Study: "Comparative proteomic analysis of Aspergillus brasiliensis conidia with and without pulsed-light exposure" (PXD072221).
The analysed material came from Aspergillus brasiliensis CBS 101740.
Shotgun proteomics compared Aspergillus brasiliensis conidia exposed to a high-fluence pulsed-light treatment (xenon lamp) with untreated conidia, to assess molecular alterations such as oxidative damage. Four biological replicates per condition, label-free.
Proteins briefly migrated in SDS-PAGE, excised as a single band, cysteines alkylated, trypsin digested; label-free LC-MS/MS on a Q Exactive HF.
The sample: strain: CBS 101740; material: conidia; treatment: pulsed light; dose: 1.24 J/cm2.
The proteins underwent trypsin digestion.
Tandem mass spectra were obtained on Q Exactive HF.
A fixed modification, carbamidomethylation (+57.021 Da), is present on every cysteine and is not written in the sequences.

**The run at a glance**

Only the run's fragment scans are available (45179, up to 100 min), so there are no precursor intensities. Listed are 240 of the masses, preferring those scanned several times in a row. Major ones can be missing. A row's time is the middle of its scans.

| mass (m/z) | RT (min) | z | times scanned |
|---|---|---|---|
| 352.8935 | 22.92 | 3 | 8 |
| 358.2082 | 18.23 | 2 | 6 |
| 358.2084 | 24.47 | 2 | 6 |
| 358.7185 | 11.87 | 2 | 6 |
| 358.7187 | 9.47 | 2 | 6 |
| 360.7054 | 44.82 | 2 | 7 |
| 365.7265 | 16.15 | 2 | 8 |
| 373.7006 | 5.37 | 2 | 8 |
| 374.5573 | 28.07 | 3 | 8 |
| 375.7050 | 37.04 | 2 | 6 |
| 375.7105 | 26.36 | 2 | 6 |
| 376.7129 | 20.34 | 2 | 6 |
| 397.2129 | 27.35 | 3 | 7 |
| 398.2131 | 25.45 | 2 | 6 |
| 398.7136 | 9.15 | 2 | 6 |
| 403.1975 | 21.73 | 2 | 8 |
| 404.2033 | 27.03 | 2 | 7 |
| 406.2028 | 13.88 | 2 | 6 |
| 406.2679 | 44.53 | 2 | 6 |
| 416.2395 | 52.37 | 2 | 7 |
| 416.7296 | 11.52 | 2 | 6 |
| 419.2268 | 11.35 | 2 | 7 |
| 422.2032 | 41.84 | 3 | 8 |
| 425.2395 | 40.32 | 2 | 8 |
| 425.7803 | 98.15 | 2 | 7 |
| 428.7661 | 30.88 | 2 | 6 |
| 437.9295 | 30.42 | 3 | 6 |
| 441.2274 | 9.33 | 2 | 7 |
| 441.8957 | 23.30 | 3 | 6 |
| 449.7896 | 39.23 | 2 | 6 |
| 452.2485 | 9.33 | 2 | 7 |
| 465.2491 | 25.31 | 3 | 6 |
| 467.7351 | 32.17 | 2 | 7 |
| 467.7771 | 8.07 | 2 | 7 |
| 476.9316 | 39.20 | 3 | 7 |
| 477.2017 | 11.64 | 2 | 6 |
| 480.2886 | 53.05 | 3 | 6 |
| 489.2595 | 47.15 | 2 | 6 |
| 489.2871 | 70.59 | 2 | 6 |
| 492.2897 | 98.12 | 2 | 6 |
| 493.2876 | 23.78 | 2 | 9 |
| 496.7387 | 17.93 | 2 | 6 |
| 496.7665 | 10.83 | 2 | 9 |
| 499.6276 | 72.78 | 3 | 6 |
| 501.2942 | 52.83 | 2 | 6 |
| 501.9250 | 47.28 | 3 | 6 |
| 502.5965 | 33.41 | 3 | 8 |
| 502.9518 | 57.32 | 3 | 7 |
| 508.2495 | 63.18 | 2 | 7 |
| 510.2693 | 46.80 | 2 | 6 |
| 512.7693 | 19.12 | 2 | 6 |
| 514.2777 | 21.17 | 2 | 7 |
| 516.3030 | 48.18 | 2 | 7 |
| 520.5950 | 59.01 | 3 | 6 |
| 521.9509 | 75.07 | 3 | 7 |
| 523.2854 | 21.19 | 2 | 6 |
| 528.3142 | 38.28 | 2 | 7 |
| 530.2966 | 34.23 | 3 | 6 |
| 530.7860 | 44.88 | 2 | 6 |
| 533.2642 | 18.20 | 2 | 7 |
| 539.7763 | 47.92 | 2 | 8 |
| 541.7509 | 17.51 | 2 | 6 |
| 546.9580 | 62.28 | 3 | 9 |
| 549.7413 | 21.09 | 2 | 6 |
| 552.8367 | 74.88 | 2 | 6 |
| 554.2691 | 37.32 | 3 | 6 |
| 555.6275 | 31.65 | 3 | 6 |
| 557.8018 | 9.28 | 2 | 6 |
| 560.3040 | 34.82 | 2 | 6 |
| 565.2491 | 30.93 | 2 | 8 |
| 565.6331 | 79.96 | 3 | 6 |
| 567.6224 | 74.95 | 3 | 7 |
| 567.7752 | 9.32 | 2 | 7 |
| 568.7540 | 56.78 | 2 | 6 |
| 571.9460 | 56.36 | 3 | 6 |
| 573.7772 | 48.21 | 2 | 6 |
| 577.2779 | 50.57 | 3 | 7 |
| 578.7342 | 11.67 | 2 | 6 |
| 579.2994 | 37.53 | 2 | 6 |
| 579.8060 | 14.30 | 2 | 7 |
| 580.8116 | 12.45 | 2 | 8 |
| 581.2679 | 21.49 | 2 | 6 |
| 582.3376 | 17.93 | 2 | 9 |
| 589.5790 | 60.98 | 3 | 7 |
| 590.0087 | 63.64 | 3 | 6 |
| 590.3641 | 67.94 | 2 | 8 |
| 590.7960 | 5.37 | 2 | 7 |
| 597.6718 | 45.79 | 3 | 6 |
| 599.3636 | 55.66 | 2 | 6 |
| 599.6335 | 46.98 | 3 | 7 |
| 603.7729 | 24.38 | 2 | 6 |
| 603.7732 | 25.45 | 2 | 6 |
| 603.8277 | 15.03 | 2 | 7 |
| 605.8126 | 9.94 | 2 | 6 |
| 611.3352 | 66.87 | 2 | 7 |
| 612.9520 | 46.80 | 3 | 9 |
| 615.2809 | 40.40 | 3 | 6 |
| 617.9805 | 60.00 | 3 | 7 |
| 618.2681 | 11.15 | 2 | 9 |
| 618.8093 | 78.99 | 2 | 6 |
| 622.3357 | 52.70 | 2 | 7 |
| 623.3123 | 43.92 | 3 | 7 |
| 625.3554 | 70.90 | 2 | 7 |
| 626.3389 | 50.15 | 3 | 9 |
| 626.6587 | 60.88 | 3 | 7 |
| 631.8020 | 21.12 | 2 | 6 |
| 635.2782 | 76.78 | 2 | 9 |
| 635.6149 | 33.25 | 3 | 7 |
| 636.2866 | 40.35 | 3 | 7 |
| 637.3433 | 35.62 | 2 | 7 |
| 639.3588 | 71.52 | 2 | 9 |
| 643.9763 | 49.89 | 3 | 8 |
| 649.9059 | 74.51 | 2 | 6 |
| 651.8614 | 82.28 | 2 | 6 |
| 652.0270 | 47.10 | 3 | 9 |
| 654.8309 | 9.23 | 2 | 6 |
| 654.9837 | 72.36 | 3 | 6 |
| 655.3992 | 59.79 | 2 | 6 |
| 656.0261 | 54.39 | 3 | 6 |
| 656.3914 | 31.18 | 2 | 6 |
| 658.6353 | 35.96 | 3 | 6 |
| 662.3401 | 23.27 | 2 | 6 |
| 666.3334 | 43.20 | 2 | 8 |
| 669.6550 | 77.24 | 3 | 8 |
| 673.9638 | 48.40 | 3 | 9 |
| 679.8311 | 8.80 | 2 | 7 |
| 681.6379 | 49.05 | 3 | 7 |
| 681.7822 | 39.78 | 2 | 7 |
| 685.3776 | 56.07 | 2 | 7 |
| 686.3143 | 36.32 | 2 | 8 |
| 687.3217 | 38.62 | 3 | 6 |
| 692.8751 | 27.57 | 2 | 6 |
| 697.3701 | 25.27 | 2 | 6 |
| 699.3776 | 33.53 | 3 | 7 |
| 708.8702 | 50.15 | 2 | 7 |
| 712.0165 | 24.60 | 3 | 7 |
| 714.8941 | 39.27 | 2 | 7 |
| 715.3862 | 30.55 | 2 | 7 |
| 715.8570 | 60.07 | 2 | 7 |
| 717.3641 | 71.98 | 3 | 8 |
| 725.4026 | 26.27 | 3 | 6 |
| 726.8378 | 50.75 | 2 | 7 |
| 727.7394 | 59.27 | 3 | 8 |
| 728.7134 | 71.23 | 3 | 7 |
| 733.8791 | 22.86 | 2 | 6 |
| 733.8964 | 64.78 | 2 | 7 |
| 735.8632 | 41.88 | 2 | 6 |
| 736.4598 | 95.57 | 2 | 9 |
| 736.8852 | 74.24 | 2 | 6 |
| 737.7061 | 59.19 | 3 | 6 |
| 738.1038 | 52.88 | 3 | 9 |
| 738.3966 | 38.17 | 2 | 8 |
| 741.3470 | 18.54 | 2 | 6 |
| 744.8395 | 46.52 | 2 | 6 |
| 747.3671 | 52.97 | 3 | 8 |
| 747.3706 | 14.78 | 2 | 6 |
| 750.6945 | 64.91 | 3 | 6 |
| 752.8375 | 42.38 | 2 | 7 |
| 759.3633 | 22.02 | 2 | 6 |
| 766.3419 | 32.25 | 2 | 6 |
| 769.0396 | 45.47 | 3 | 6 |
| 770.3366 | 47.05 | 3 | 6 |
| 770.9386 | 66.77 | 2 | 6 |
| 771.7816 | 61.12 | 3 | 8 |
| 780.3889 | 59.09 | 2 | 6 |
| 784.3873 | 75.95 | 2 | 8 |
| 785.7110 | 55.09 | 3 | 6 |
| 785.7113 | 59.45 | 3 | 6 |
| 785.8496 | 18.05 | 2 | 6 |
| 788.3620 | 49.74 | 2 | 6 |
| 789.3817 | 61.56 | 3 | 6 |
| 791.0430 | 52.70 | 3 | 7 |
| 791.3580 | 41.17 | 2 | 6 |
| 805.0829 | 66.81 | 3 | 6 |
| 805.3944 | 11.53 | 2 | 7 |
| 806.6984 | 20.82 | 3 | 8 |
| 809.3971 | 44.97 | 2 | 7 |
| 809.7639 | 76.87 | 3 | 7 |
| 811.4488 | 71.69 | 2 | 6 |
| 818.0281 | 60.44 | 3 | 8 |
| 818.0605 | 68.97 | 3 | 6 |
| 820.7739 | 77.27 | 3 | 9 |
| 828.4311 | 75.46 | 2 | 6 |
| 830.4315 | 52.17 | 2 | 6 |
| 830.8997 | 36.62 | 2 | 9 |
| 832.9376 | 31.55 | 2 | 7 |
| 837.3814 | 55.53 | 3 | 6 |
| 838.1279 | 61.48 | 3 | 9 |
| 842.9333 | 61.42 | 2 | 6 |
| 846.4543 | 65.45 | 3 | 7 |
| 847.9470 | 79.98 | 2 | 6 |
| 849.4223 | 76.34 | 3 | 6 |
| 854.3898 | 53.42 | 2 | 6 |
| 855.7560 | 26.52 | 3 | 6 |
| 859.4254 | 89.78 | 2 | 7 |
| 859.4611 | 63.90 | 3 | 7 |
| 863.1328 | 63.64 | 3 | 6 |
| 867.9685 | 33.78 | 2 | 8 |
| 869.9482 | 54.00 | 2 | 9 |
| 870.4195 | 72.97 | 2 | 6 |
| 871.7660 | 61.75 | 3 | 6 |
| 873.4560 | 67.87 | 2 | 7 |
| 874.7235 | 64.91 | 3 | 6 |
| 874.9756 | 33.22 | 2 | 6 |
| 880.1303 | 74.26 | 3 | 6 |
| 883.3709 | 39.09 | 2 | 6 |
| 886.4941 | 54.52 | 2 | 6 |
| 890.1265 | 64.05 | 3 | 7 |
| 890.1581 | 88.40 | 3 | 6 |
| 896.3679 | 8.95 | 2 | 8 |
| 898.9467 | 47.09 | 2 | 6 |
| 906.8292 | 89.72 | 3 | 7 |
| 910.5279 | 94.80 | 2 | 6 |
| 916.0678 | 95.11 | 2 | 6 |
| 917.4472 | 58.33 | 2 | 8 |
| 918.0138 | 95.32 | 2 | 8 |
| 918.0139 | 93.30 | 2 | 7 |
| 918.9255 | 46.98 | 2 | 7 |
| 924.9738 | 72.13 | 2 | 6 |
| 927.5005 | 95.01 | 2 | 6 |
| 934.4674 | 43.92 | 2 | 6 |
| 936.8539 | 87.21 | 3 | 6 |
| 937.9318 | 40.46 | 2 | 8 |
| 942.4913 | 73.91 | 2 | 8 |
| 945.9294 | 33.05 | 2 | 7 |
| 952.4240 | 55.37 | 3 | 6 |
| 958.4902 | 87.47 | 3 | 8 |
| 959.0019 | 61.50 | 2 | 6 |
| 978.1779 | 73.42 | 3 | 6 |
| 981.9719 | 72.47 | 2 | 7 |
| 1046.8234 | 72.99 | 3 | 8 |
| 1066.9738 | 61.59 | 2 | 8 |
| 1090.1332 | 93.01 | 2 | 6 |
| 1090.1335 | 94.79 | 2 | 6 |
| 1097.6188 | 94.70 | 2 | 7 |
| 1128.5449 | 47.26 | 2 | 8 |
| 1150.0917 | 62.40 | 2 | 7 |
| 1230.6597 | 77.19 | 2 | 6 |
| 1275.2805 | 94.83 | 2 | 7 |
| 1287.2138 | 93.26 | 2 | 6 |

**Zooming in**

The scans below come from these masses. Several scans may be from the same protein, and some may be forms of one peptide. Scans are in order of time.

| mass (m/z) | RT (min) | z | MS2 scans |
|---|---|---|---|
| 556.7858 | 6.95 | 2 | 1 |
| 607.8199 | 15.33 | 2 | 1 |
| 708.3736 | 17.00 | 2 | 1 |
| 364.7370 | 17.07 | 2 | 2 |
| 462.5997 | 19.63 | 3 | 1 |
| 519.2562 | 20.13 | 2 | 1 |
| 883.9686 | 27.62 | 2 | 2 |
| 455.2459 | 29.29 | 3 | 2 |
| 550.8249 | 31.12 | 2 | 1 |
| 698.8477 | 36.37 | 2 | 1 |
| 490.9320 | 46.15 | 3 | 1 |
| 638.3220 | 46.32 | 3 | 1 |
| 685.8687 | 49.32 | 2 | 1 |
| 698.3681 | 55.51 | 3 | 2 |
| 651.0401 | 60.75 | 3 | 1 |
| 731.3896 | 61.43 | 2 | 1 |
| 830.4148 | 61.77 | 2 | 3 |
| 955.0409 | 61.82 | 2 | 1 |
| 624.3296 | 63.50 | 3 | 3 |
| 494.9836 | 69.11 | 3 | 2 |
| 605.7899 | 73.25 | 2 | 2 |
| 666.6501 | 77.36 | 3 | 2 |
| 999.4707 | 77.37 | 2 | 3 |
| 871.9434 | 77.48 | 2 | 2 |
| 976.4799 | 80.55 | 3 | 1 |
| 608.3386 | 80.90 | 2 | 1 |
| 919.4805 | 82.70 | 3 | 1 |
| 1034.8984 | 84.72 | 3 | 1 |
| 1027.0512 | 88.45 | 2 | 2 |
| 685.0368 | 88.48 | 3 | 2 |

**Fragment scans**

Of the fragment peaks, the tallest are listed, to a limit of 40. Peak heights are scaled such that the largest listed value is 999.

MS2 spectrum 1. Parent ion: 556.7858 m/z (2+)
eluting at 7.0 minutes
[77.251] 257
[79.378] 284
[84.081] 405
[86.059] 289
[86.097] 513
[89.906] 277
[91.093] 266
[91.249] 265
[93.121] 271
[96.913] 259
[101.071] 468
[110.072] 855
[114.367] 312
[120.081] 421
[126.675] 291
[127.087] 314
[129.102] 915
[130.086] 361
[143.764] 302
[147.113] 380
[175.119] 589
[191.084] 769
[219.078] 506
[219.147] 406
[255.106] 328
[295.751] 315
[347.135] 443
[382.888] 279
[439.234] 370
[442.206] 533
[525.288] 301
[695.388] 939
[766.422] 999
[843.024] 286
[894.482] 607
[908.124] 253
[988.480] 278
Assignments: immonium L/I 86.10; immonium Q 101.07; immonium H 110.07; y1 175.12; a2 191.08; b2 219.08; b3 347.14; y8-NH3++ 439.23; y4 525.29; y6 695.39; y7 766.42; y8 894.48
Peptide matches:
  M(+15.99)AQAGLNHVR: very high, 99%

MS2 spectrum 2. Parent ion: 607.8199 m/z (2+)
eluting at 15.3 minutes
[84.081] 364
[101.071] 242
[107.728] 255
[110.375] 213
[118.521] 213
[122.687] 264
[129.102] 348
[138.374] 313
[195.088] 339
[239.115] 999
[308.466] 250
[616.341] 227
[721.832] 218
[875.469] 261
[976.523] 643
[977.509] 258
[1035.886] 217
Assignments: immonium Q 101.07; b2 239.12; y7 875.47; y8 976.52
Peptide matches:
  THTQVLISCR: low, 60%

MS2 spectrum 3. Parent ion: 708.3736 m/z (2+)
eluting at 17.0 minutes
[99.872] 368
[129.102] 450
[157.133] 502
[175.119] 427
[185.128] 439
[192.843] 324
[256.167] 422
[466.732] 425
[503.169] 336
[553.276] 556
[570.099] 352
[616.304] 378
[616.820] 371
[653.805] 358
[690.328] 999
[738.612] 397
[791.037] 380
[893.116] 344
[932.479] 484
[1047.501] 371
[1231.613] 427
Assignments: a2 157.13; y1 175.12; b2 185.13; b3 256.17; y8++ 466.73; y5 553.28; y11++ 616.30; y6 690.33; y8 932.48; y9 1047.50; y11 1231.61
Peptide matches:
  AIALDNKHGFSSR: very high, 99%

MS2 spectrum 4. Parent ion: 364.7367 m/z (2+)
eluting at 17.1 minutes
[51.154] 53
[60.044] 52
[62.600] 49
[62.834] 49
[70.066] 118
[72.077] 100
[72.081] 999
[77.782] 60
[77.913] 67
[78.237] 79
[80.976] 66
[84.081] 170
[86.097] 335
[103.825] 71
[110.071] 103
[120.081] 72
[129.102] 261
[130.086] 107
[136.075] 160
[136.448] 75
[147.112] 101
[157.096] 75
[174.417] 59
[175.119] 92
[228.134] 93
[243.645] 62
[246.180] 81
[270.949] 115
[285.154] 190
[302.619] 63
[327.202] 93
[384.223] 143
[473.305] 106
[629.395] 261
Assignments: immonium V 72.08; immonium K-NH3 84.08; a2 129.10; y1-NH3 130.09; y1 147.11; b2 157.10; internal VQ 228.13; y2 246.18; internal GVQ 285.15; internal VQV 327.20; b4 384.22; y4 473.31; y6 629.40
Peptide matches:
  VGVQVVK: very high, 99%

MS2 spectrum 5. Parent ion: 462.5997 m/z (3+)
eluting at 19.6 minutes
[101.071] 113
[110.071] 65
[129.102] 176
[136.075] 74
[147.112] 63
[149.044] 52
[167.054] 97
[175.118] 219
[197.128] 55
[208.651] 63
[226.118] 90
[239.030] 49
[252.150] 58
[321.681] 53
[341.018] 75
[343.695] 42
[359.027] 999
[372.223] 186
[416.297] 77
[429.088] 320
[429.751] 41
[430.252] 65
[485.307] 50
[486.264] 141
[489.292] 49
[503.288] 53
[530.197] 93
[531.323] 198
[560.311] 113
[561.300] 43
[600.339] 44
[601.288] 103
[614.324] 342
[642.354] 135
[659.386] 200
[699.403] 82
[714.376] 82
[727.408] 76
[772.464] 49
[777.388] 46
Assignments: immonium Q 101.07; y1 175.12; y3++ 208.65; y5-NH3++ 321.68; y3 416.30; b4 486.26; y4 531.32; b5 614.32; y5-NH3 642.35; y5 659.39; b6 727.41; y6 772.46
Peptide matches:
  SRLEQIQDLKR: very high, 99%
Further peaks fit a co-eluting peptide: AHSSM(+15.99)VGVDLPQK/3 at m/z 462.23, with y1 147.11; y3 372.22; y4 485.31; b5 530.20; y6 699.40

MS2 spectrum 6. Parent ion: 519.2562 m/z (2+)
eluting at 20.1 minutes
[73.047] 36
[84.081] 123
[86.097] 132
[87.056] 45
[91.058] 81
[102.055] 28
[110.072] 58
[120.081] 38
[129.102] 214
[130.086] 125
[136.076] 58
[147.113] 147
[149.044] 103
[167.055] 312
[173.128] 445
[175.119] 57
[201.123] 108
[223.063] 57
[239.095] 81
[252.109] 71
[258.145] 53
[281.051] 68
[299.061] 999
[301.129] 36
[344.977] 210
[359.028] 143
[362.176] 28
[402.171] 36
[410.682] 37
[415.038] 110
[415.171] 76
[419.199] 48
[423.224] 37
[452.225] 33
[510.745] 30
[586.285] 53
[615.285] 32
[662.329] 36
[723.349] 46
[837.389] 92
Assignments: immonium K-NH3 84.08; immonium L/I 86.10; immonium N 87.06; immonium E 102.06; immonium H 110.07; immonium F 120.08; y1-H2O 129.10; y1-NH3 130.09; immonium Y 136.08; y1 147.11; a2 173.13; b2 201.12; y2-H2O 258.15; y5++ 362.18; y6-NH3++ 410.68; internal NHY 415.17; y6++ 419.20; y3 423.22; b4 452.23; precursor-NH3++ 510.75; y4 586.29; b5 615.29; y5 723.35; y6 837.39
Peptide matches:
  SLNHYFEK: very high, 99%

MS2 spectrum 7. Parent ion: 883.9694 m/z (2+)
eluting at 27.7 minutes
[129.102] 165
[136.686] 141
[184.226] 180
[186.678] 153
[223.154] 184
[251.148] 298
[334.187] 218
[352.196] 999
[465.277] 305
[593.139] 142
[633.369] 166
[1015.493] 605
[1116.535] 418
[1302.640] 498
Assignments: y1-H2O 129.10; internal HI-CO 223.15; internal HI 251.15; b3-H2O 334.19; b3 352.20; b4 465.28; b6-H2O 633.37; y10 1015.49; y11 1116.54; y13 1302.64
Peptide matches:
  ITHISVTPVSGEAEAQK: high, 90%

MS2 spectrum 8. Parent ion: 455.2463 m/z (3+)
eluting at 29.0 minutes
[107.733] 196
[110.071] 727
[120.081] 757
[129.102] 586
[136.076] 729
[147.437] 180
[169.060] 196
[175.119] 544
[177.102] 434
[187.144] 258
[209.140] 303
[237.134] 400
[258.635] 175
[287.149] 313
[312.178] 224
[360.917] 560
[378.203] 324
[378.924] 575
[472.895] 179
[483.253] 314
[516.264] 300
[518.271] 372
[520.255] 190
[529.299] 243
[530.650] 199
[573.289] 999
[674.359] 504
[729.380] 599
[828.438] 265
Assignments: immonium H 110.07; immonium F 120.08; b2-H2O 169.06; y1 175.12; internal VH-CO 209.14; internal VH 237.13; y4++ 258.64; y5++ 287.15; y2 312.18; y9++ 483.25; y4 516.26; b5-H2O 518.27; y5 573.29; b7-H2O 674.36; y7 729.38; y8 828.44
Peptide matches:
  EGIVHVGVGGFHR: very high, 99%

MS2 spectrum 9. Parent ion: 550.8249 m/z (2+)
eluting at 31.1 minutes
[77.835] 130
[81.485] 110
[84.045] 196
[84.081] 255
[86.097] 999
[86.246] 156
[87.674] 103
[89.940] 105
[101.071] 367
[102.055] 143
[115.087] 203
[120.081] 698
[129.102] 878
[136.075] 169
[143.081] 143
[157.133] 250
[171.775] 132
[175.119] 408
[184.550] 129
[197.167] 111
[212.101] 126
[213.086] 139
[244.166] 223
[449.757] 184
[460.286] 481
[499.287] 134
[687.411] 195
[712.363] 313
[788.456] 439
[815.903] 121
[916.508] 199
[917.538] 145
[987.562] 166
Assignments: immonium Q-NH3 84.05; immonium L/I 86.10; immonium Q 101.07; a2 157.13; y1 175.12; y8-H2O++ 449.76; y4 460.29; y6 687.41; y7 788.46; y8 916.51; y9 987.56
Peptide matches:
  IAQTNITLAR: very high, 99%

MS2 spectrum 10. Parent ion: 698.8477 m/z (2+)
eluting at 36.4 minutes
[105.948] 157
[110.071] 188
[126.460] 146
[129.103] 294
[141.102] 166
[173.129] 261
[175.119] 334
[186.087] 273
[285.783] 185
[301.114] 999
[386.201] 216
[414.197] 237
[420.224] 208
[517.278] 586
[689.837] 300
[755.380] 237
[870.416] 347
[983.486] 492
Assignments: immonium H 110.07; y1-H2O 129.10; b2 186.09; b3 301.11; a4 386.20; b4 414.20; y3 420.22; y4 517.28; precursor-H2O++ 689.84; y6 755.38; y7 870.42; y8 983.49
Peptide matches:
  ANDIIDTHPSWK: very high, 99%

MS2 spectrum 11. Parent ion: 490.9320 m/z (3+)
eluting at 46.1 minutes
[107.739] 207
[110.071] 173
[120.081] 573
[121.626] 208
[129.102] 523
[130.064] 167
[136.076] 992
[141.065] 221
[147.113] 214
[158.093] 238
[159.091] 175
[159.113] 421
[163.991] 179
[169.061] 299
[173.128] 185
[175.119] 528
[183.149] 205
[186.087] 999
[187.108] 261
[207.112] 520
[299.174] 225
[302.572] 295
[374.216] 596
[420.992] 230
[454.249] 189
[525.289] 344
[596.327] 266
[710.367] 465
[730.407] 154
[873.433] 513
Assignments: immonium H 110.07; immonium Y 136.08; a2 158.09; internal SV-CO 159.11; b2-NH3 169.06; y1 175.12; b2 186.09; internal SV 187.11; b3 299.17; y4 454.25; y5 525.29; y6 596.33; y7 710.37; y8 873.43
Peptide matches:
  ANLLSVYNAAAHAR: very high, 99%

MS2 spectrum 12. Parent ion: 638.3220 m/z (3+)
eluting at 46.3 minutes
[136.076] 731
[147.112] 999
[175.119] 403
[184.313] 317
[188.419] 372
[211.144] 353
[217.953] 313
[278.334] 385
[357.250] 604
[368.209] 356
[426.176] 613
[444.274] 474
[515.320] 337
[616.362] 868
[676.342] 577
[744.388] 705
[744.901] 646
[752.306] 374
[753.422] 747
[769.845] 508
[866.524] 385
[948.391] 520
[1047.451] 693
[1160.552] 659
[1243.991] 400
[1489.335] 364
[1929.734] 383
Assignments: immonium Y 136.08; y1 147.11; internal PL 211.14; y3 357.25; y7-H2O++ 368.21; b4 426.18; y4 444.27; y5 515.32; y6 616.36; y13++ 744.39; y7 753.42; b14-H2O++ 769.85; y8 866.52; b8 948.39; b9 1047.45; b10 1160.55
Peptide matches:
  NSSHPFDYVIHTASPLK: very high, 99%

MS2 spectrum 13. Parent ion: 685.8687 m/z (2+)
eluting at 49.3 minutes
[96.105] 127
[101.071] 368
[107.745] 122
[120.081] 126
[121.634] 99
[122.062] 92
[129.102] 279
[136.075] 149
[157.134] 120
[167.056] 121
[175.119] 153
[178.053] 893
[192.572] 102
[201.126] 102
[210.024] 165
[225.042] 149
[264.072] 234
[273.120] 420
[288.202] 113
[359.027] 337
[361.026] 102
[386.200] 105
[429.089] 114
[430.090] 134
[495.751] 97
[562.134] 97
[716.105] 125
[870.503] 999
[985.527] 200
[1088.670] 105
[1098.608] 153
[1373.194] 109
Assignments: immonium Q 101.07; y1 175.12; b3 273.12; b4 386.20; y8 870.50; y9 985.53; y10 1098.61
Peptide matches:
  SGQLDPAIEVVSR: high, 90%

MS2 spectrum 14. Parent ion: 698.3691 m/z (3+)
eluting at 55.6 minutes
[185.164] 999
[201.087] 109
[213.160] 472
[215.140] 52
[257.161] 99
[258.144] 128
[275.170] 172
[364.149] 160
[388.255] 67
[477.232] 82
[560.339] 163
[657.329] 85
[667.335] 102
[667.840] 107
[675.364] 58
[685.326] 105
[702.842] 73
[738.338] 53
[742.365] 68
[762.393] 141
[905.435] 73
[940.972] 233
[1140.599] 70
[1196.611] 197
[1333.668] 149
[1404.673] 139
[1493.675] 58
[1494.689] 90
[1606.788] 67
Assignments: a2 185.16; internal AE 201.09; b2 213.16; internal TL 215.14; y2-H2O 257.16; y2-NH3 258.14; y2 275.17; internal AEY 364.15; y3 388.26; internal AEYL 477.23; y5 560.34; y12++ 667.34; y12++ M+1 667.84; y6 675.36; y7 762.39; y17++ 940.97; y11 1196.61; y12 1333.67
Peptide matches:
  IVAEYLAHGYTLSDTAIQK: high, 90%

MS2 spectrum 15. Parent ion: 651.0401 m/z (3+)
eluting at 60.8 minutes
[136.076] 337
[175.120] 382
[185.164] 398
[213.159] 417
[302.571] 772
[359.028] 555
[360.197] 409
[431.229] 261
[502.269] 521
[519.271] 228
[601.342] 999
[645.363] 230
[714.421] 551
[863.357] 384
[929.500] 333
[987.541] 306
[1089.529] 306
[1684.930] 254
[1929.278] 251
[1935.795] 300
Assignments: y1 175.12; internal IV-CO 185.16; internal IV 213.16; y4 360.20; y5 431.23; y6 502.27; y7 601.34; precursor-NH3+++ 645.36; y8 714.42; y10 929.50
Peptide matches:
  GPLKLNTANLSQIVAAGAGR: high, 90%

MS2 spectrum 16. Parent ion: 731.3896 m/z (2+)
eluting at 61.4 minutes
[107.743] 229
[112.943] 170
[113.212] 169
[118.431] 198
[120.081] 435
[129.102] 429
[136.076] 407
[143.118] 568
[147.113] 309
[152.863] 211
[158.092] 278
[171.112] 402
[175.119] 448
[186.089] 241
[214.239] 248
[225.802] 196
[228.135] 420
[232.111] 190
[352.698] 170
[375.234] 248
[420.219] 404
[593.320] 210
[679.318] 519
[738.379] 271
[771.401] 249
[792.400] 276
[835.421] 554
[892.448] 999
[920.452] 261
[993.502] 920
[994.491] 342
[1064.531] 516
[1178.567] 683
Assignments: immonium F 120.08; a2 143.12; y1-NH3 158.09; b2 171.11; y1 175.12; internal NA 186.09; internal IN 228.14; y3 375.23; y6 738.38; y7 835.42; y8 892.45; y9 993.50; y10 1064.53; y11 1178.57
Peptide matches:
  GIINATGPFTDSIR: very high, 99%

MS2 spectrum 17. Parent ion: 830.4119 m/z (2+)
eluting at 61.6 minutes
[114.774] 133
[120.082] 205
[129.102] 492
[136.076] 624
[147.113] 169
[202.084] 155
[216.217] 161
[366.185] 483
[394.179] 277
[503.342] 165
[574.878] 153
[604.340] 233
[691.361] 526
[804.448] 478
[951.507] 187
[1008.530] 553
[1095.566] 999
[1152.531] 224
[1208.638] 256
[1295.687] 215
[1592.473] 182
Assignments: immonium F 120.08; y1-H2O 129.10; immonium Y 136.08; y1 147.11; internal GSG 202.08; y5 604.34; y6 691.36; y7 804.45; y8 951.51; y9 1008.53; y10 1095.57; y11 1208.64; y12 1295.69
Peptide matches:
  YGSGSLSGFISQDTLK: very high, 99%

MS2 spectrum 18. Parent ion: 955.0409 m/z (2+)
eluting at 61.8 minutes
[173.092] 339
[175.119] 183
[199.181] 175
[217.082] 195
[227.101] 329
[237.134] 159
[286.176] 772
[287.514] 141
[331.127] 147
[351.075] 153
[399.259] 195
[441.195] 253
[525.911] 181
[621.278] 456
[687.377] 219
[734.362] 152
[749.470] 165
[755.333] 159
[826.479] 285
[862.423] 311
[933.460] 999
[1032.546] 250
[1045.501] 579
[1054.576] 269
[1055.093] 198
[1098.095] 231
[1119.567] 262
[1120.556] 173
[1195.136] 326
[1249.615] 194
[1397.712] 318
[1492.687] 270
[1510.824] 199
Assignments: b2 173.09; b3 286.18; internal DNT 331.13; b4 399.26; y8 826.48; y14 1510.82
Peptide matches:
  TALLLDNTQLGSSIVHVK: high, 90%

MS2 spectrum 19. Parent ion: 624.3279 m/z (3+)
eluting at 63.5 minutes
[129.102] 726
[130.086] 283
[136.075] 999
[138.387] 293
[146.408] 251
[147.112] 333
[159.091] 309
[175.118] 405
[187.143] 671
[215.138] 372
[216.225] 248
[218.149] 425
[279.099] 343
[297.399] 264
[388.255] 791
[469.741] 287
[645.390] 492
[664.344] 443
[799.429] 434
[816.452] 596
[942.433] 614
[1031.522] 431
Assignments: y1-H2O 129.10; y1-NH3 130.09; immonium Y 136.08; y1 147.11; immonium W 159.09; y2 218.15; internal YD 279.10; y4 388.26; y7 645.39; b5 664.34; y9-NH3 799.43; y9 816.45; b7 942.43
Peptide matches:
  KWYSVYDLGNSAVGLAK: high, 90%

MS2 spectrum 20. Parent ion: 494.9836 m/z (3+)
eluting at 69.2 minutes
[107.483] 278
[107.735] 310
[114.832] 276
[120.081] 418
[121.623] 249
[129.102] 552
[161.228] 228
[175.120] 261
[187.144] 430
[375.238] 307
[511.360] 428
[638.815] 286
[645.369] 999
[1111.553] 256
Assignments: y1 175.12; y3 375.24; b5 511.36; y6 645.37
Peptide matches:
  KLVGLLTLGNVLSR: high, 90%

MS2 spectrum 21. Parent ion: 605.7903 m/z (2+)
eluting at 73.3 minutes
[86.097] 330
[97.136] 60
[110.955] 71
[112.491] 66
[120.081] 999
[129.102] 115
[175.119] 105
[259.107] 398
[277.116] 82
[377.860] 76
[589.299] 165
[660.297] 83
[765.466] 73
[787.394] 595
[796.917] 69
Assignments: immonium F 120.08; y1 175.12; b2-H2O 259.11; b2 277.12; y5 589.30; y7 787.39
Peptide matches:
  (+42.01)-SFFPTPTSER: high, 90%

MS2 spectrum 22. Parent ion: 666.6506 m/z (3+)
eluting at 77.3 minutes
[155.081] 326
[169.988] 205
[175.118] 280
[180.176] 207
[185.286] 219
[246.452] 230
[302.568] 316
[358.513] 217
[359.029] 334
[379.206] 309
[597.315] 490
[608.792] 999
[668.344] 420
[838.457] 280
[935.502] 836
Assignments: internal PG 155.08; y1 175.12; y3 379.21; y5 597.32; y6 668.34; y8 838.46; y9 935.50
Peptide matches:
  GQDFAEATNEPGLAFAFGR: high, 90%

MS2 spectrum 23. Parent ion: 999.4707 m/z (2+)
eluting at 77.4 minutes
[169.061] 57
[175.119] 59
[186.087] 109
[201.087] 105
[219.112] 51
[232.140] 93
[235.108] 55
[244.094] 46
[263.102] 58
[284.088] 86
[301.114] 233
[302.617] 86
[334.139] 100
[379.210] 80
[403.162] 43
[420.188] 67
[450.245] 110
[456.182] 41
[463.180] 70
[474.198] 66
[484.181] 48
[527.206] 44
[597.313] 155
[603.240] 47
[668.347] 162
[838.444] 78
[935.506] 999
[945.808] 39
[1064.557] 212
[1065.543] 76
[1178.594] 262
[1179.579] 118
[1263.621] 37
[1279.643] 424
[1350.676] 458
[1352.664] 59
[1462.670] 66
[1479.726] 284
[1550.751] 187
The same neutral mass as scan 22, at another charge and at about the same time. Shared peaks include scan 22's y1, y3, y5, y6 and y9.
Assignments: b2-NH3 169.06; y1 175.12; b2 186.09; internal AE 201.09; internal FA 219.11; y2 232.14; internal DF-CO 235.11; internal QD 244.09; internal DF 263.10; b3-NH3 284.09; b3 301.11; internal DFA 334.14; y3 379.21; y4 450.25; internal DFAE 463.18; y5 597.31; y6 668.35; y9 935.51; y10 1064.56; y11 1178.59; y12 1279.64; y13 1350.68; y14 1479.73; y15 1550.75
Peptide matches:
  GQDFAEATNEPGLAFAFGR: very high, 99%

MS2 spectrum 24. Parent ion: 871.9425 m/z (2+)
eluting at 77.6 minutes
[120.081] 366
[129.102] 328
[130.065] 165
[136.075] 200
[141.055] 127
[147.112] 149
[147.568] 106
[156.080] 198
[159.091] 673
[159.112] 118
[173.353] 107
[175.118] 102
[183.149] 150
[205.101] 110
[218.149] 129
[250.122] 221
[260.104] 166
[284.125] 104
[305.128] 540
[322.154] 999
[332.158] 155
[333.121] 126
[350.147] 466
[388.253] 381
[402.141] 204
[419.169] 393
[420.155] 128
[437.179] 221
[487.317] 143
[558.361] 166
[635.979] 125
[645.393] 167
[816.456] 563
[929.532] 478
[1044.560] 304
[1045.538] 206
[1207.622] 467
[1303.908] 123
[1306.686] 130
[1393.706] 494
Against scan 19, the neutral mass is about 128.09 Da lighter. Shared peaks include that scan's y1, y2, y4, y7 and y9.
Assignments: y1-H2O 129.10; immonium Y 136.08; y1 147.11; immonium W 159.09; y2 218.15; a2 322.15; b2 350.15; y4 388.25; b3-H2O 419.17; b3 437.18; y5 487.32; y6 558.36; y7 645.39; y9 816.46; y10 929.53; y11 1044.56; y12 1207.62; y13 1306.69; y14 1393.71
Peptide matches:
  WYSVYDLGNSAVGLAK: very high, 99%

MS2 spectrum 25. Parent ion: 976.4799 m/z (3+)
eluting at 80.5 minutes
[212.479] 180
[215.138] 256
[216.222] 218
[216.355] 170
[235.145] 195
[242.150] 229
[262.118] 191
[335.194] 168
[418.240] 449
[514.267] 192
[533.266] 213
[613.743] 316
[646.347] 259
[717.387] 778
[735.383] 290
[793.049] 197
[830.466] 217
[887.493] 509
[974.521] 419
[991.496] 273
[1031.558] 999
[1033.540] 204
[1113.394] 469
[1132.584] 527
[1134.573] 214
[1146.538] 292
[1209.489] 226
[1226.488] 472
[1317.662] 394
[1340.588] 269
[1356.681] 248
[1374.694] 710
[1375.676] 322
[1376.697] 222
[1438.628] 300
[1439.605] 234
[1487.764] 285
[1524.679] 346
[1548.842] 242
Assignments: internal GIA 242.15; y4 418.24; y5 533.27; y6 646.35; y7 717.39; y17-H2O++ 735.38; y8 830.47; y9 887.49; y10 974.52; y11 1031.56; b11 1113.39; y12 1132.58; b12 1226.49; y15 1317.66; y16-H2O 1356.68; y16 1374.69; b14 1438.63; y17 1487.76
Peptide matches:
  SSGGSNSEEYDLLVIGGGATGSGIALDAATR isolated at M+2: high, 90%

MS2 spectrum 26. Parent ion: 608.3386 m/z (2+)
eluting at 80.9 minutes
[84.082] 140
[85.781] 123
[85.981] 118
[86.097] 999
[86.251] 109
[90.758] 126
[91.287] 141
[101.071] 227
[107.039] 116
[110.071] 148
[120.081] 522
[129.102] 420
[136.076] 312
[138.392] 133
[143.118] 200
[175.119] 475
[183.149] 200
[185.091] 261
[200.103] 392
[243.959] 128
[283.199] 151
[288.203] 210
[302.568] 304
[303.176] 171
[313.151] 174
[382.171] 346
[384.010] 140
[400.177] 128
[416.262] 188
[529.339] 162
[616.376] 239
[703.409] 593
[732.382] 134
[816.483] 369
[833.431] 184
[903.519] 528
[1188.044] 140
Assignments: immonium L/I 86.10; immonium Q 101.07; y1 175.12; b2 185.09; internal AQ 200.10; y2 303.18; b3 313.15; b4-H2O 382.17; b4 400.18; y3 416.26; y4 529.34; y5 616.38; y6 703.41; y7 816.48; y8 903.52
Peptide matches:
  (+42.01)-AAQSLSSLLQR: very high, 99%

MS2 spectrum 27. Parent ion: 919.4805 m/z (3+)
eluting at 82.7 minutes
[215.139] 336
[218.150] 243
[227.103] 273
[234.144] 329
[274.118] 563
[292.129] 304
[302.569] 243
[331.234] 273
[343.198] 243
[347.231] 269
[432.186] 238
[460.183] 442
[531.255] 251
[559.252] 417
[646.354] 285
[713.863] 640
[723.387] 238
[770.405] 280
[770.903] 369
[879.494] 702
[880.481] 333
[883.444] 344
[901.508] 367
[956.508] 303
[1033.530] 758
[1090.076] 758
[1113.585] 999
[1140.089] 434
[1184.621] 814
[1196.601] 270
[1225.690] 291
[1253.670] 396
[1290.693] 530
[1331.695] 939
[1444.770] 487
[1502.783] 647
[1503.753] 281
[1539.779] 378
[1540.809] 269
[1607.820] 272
Assignments: y2 218.15; b3-H2O 274.12; b3 292.13; y3 331.23; b5-NH3 460.18; b6-NH3 559.25; y8 901.51; y19++ 1033.53; y20++ 1090.08; y10 1113.59; y11 1184.62; y12 1331.70; y13 1444.77; y14 1607.82
Peptide matches:
  GSFANVIGSINSYLFAPDDREAVIAK isolated at M+2: high, 90%

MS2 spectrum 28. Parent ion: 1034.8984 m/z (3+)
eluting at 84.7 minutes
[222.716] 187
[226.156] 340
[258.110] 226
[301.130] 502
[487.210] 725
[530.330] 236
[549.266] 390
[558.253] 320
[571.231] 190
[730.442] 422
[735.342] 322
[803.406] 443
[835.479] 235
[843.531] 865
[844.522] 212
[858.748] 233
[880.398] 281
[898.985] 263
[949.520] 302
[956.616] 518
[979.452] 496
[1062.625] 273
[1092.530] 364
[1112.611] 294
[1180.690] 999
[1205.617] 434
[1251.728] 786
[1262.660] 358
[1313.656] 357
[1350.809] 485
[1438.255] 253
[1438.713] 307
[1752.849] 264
Assignments: b2 258.11; y4 530.33; b5 558.25; y6 730.44; b16++ 803.41; y7 843.53; b8 880.40; y18++ 949.52; y8 956.62; b9 979.45; y20++ 1062.63; b10 1092.53; y10 1180.69; b11 1205.62; y11 1251.73; y12 1350.81; b17 1752.85
Peptide matches:
  (+42.01)-SQSNVGQHVILTGANGFVASHILSILIER: very high, 99%

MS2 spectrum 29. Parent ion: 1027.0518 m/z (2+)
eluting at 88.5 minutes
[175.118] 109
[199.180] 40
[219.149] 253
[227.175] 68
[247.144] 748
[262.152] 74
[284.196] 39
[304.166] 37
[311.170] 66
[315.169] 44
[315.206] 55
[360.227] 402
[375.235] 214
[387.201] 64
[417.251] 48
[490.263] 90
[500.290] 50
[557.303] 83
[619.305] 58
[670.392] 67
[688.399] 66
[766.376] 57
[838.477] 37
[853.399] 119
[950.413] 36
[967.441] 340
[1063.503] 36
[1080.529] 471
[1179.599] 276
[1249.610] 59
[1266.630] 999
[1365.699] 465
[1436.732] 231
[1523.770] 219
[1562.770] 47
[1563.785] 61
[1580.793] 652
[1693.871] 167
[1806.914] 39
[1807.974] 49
Assignments: y1 175.12; internal LL-CO 199.18; a2 219.15; internal LL 227.18; b2 247.14; y2 262.15; internal LLG 284.20; internal LNS 315.17; b3 360.23; y3 375.24; y4 490.26; y5 619.31; b7-H2O 670.39; b7 688.40; y6 766.38; y7 853.40; y8-NH3 950.41; y8 967.44; y9-NH3 1063.50; y9 1080.53; y10 1179.60; y11-NH3 1249.61; y11 1266.63; y12 1365.70; y13 1436.73; y14 1523.77; y15-H2O 1562.77; y15-H2O M+1 1563.79; y15 1580.79; y16 1693.87
Peptide matches:
  FVLLGSAVSVLNSFEDLSR: very high, 99%

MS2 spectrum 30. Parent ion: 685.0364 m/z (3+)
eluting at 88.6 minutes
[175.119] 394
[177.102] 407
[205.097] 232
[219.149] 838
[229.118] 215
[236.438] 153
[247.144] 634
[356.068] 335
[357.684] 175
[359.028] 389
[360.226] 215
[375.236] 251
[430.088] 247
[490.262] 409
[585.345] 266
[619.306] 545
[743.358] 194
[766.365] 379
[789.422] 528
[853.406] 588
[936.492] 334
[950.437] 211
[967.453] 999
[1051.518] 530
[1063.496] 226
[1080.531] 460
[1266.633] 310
The same neutral mass as scan 29, at another charge and at about the same time. Recurring here: that scan's y1, y3, y4, y5, y7, y8, y9 and y11.
Assignments: y1 175.12; a2 219.15; internal DL 229.12; b2 247.14; b3 360.23; y3 375.24; y4 490.26; y5 619.31; y7 853.41; y8 967.45; y9-NH3 1063.50; y9 1080.53; y11 1266.63
Peptide matches:
  FVLLGSAVSVLNSFEDLSR: very high, 99%

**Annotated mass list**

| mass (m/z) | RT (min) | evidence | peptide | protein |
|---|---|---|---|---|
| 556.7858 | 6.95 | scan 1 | M(+15.99)AQAGLNHVR | glucan 1,3-beta-glucosidase (A0A1L9UFY5) |
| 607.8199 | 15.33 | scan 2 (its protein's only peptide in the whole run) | THTQVLISCR (uncertain) | Small nuclear ribonucleoprotein Sm D2 (A0A1L9V064), if the peptide is right (rests on one peptide) |
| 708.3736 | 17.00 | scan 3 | AIALDNKHGFSSR | RRM domain-containing protein (A0A1L9UJI4) |
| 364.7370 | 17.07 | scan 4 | VGVQVVK | Mannitol 2-dehydrogenase (A0A1L9UFL0) |
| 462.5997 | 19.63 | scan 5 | SRLEQIQDLKR | Glycerol-3-phosphate dehydrogenase (A0A1L9URF5) |
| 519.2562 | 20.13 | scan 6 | SLNHYFEK | RRM domain-containing protein (A0A1L9UJI4) |
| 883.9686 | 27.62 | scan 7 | ITHISVTPVSGEAEAQK | RRM domain-containing protein (A0A1L9UJI4) |
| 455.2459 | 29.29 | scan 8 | EGIVHVGVGGFHR | Mannitol 2-dehydrogenase (A0A1L9UFL0) |
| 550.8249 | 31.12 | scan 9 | IAQTNITLAR | Signal recognition particle subunit SRP72 (A0A1L9UGV9) |
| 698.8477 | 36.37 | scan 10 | ANDIIDTHPSWK | NAD-dependent epimerase/dehydratase domain-containing protein (A0A1L9U3A9) |
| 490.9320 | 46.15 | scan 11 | ANLLSVYNAAAHAR | Signal recognition particle subunit SRP72 (A0A1L9UGV9) |
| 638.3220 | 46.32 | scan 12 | NSSHPFDYVIHTASPLK | NAD-dependent epimerase/dehydratase domain-containing protein (A0A1L9U3A9) |
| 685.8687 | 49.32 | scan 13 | SGQLDPAIEVVSR | Signal recognition particle subunit SRP72 (A0A1L9UGV9) |
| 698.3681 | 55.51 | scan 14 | IVAEYLAHGYTLSDTAIQK | RRM domain-containing protein (A0A1L9UJI4) |
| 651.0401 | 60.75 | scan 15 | GPLKLNTANLSQIVAAGAGR | Mannitol 2-dehydrogenase (A0A1L9UFL0) |
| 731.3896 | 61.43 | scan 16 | GIINATGPFTDSIR | Glycerol-3-phosphate dehydrogenase (A0A1L9URF5) |
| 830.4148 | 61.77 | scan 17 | YGSGSLSGFISQDTLK | saccharopepsin (A0A1L9UWL2) |
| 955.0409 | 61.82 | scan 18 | TALLLDNTQLGSSIVHVK | RRM domain-containing protein (A0A1L9UJI4) |
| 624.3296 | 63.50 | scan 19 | KWYSVYDLGNSAVGLAK | saccharopepsin (A0A1L9UWL2) |
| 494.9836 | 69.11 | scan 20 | KLVGLLTLGNVLSR | Cystathionine beta-synthase (A0A1L9U784) |
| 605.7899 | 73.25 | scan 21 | (+42.01)-SFFPTPTSER | CENP-V/GFA domain-containing protein (A0A1L9UKS7) |
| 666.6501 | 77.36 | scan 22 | GQDFAEATNEPGLAFAFGR | saccharopepsin (A0A1L9UWL2) |
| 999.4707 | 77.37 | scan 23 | GQDFAEATNEPGLAFAFGR | saccharopepsin (A0A1L9UWL2) |
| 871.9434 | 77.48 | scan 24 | WYSVYDLGNSAVGLAK | saccharopepsin (A0A1L9UWL2) |
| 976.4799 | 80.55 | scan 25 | SSGGSNSEEYDLLVIGGGATGSGIALDAATR isolated at M+2 | Glycerol-3-phosphate dehydrogenase (A0A1L9URF5) |
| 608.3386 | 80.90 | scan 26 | (+42.01)-AAQSLSSLLQR | Signal recognition particle subunit SRP72 (A0A1L9UGV9) |
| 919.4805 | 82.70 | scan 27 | GSFANVIGSINSYLFAPDDREAVIAK isolated at M+2 | Mannitol 2-dehydrogenase (A0A1L9UFL0) |
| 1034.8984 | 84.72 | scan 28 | (+42.01)-SQSNVGQHVILTGANGFVASHILSILIER | NAD-dependent epimerase/dehydratase domain-containing protein (A0A1L9U3A9) |
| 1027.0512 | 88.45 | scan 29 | FVLLGSAVSVLNSFEDLSR | NAD-dependent epimerase/dehydratase domain-containing protein (A0A1L9U3A9) |
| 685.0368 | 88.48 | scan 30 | FVLLGSAVSVLNSFEDLSR | NAD-dependent epimerase/dehydratase domain-containing protein (A0A1L9U3A9) |

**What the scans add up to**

- Scans 3, 6, 7, 14 and 18: 5 peptides of RRM domain-containing protein (ASPBRDRAFT_43218, A0A1L9UJI4). These scans cover residues 31-47, 61-78, 115-146 and 183-190 of its 257 residues.
- Scans 4, 8, 15 and 27: 4 peptides of Mannitol 2-dehydrogenase (ASPBRDRAFT_197155, A0A1L9UFL0). These scans cover residues 2-21, 35-47, 100-125 and 289-295 of its 502 residues.
- Scans 5, 16 and 25: 3 peptides of Glycerol-3-phosphate dehydrogenase (ASPBRDRAFT_122007, A0A1L9URF5). These scans cover residues 64-105 and 300-313 of its 711 residues.
- Scans 9, 11, 13 and 26: 4 peptides of Signal recognition particle subunit SRP72 (ASPBRDRAFT_594660, A0A1L9UGV9). These scans cover residues 2-12, 81-93, 256-265 and 336-349 of its 653 residues.
- Scans 10, 12, 28, 29 and 30: 4 peptides of NAD-dependent epimerase/dehydratase domain-containing protein (ASPBRDRAFT_666527, A0A1L9U3A9). These scans cover residues 2-30, 44-55, 78-94 and 130-148 of its 361 residues.
- Scans 17, 19, 22, 23 and 24: 4 peptides of saccharopepsin (ASPBRDRAFT_203769, A0A1L9UWL2). These scans cover residues 146-161, 169-187 and 380-396 of its 398 residues.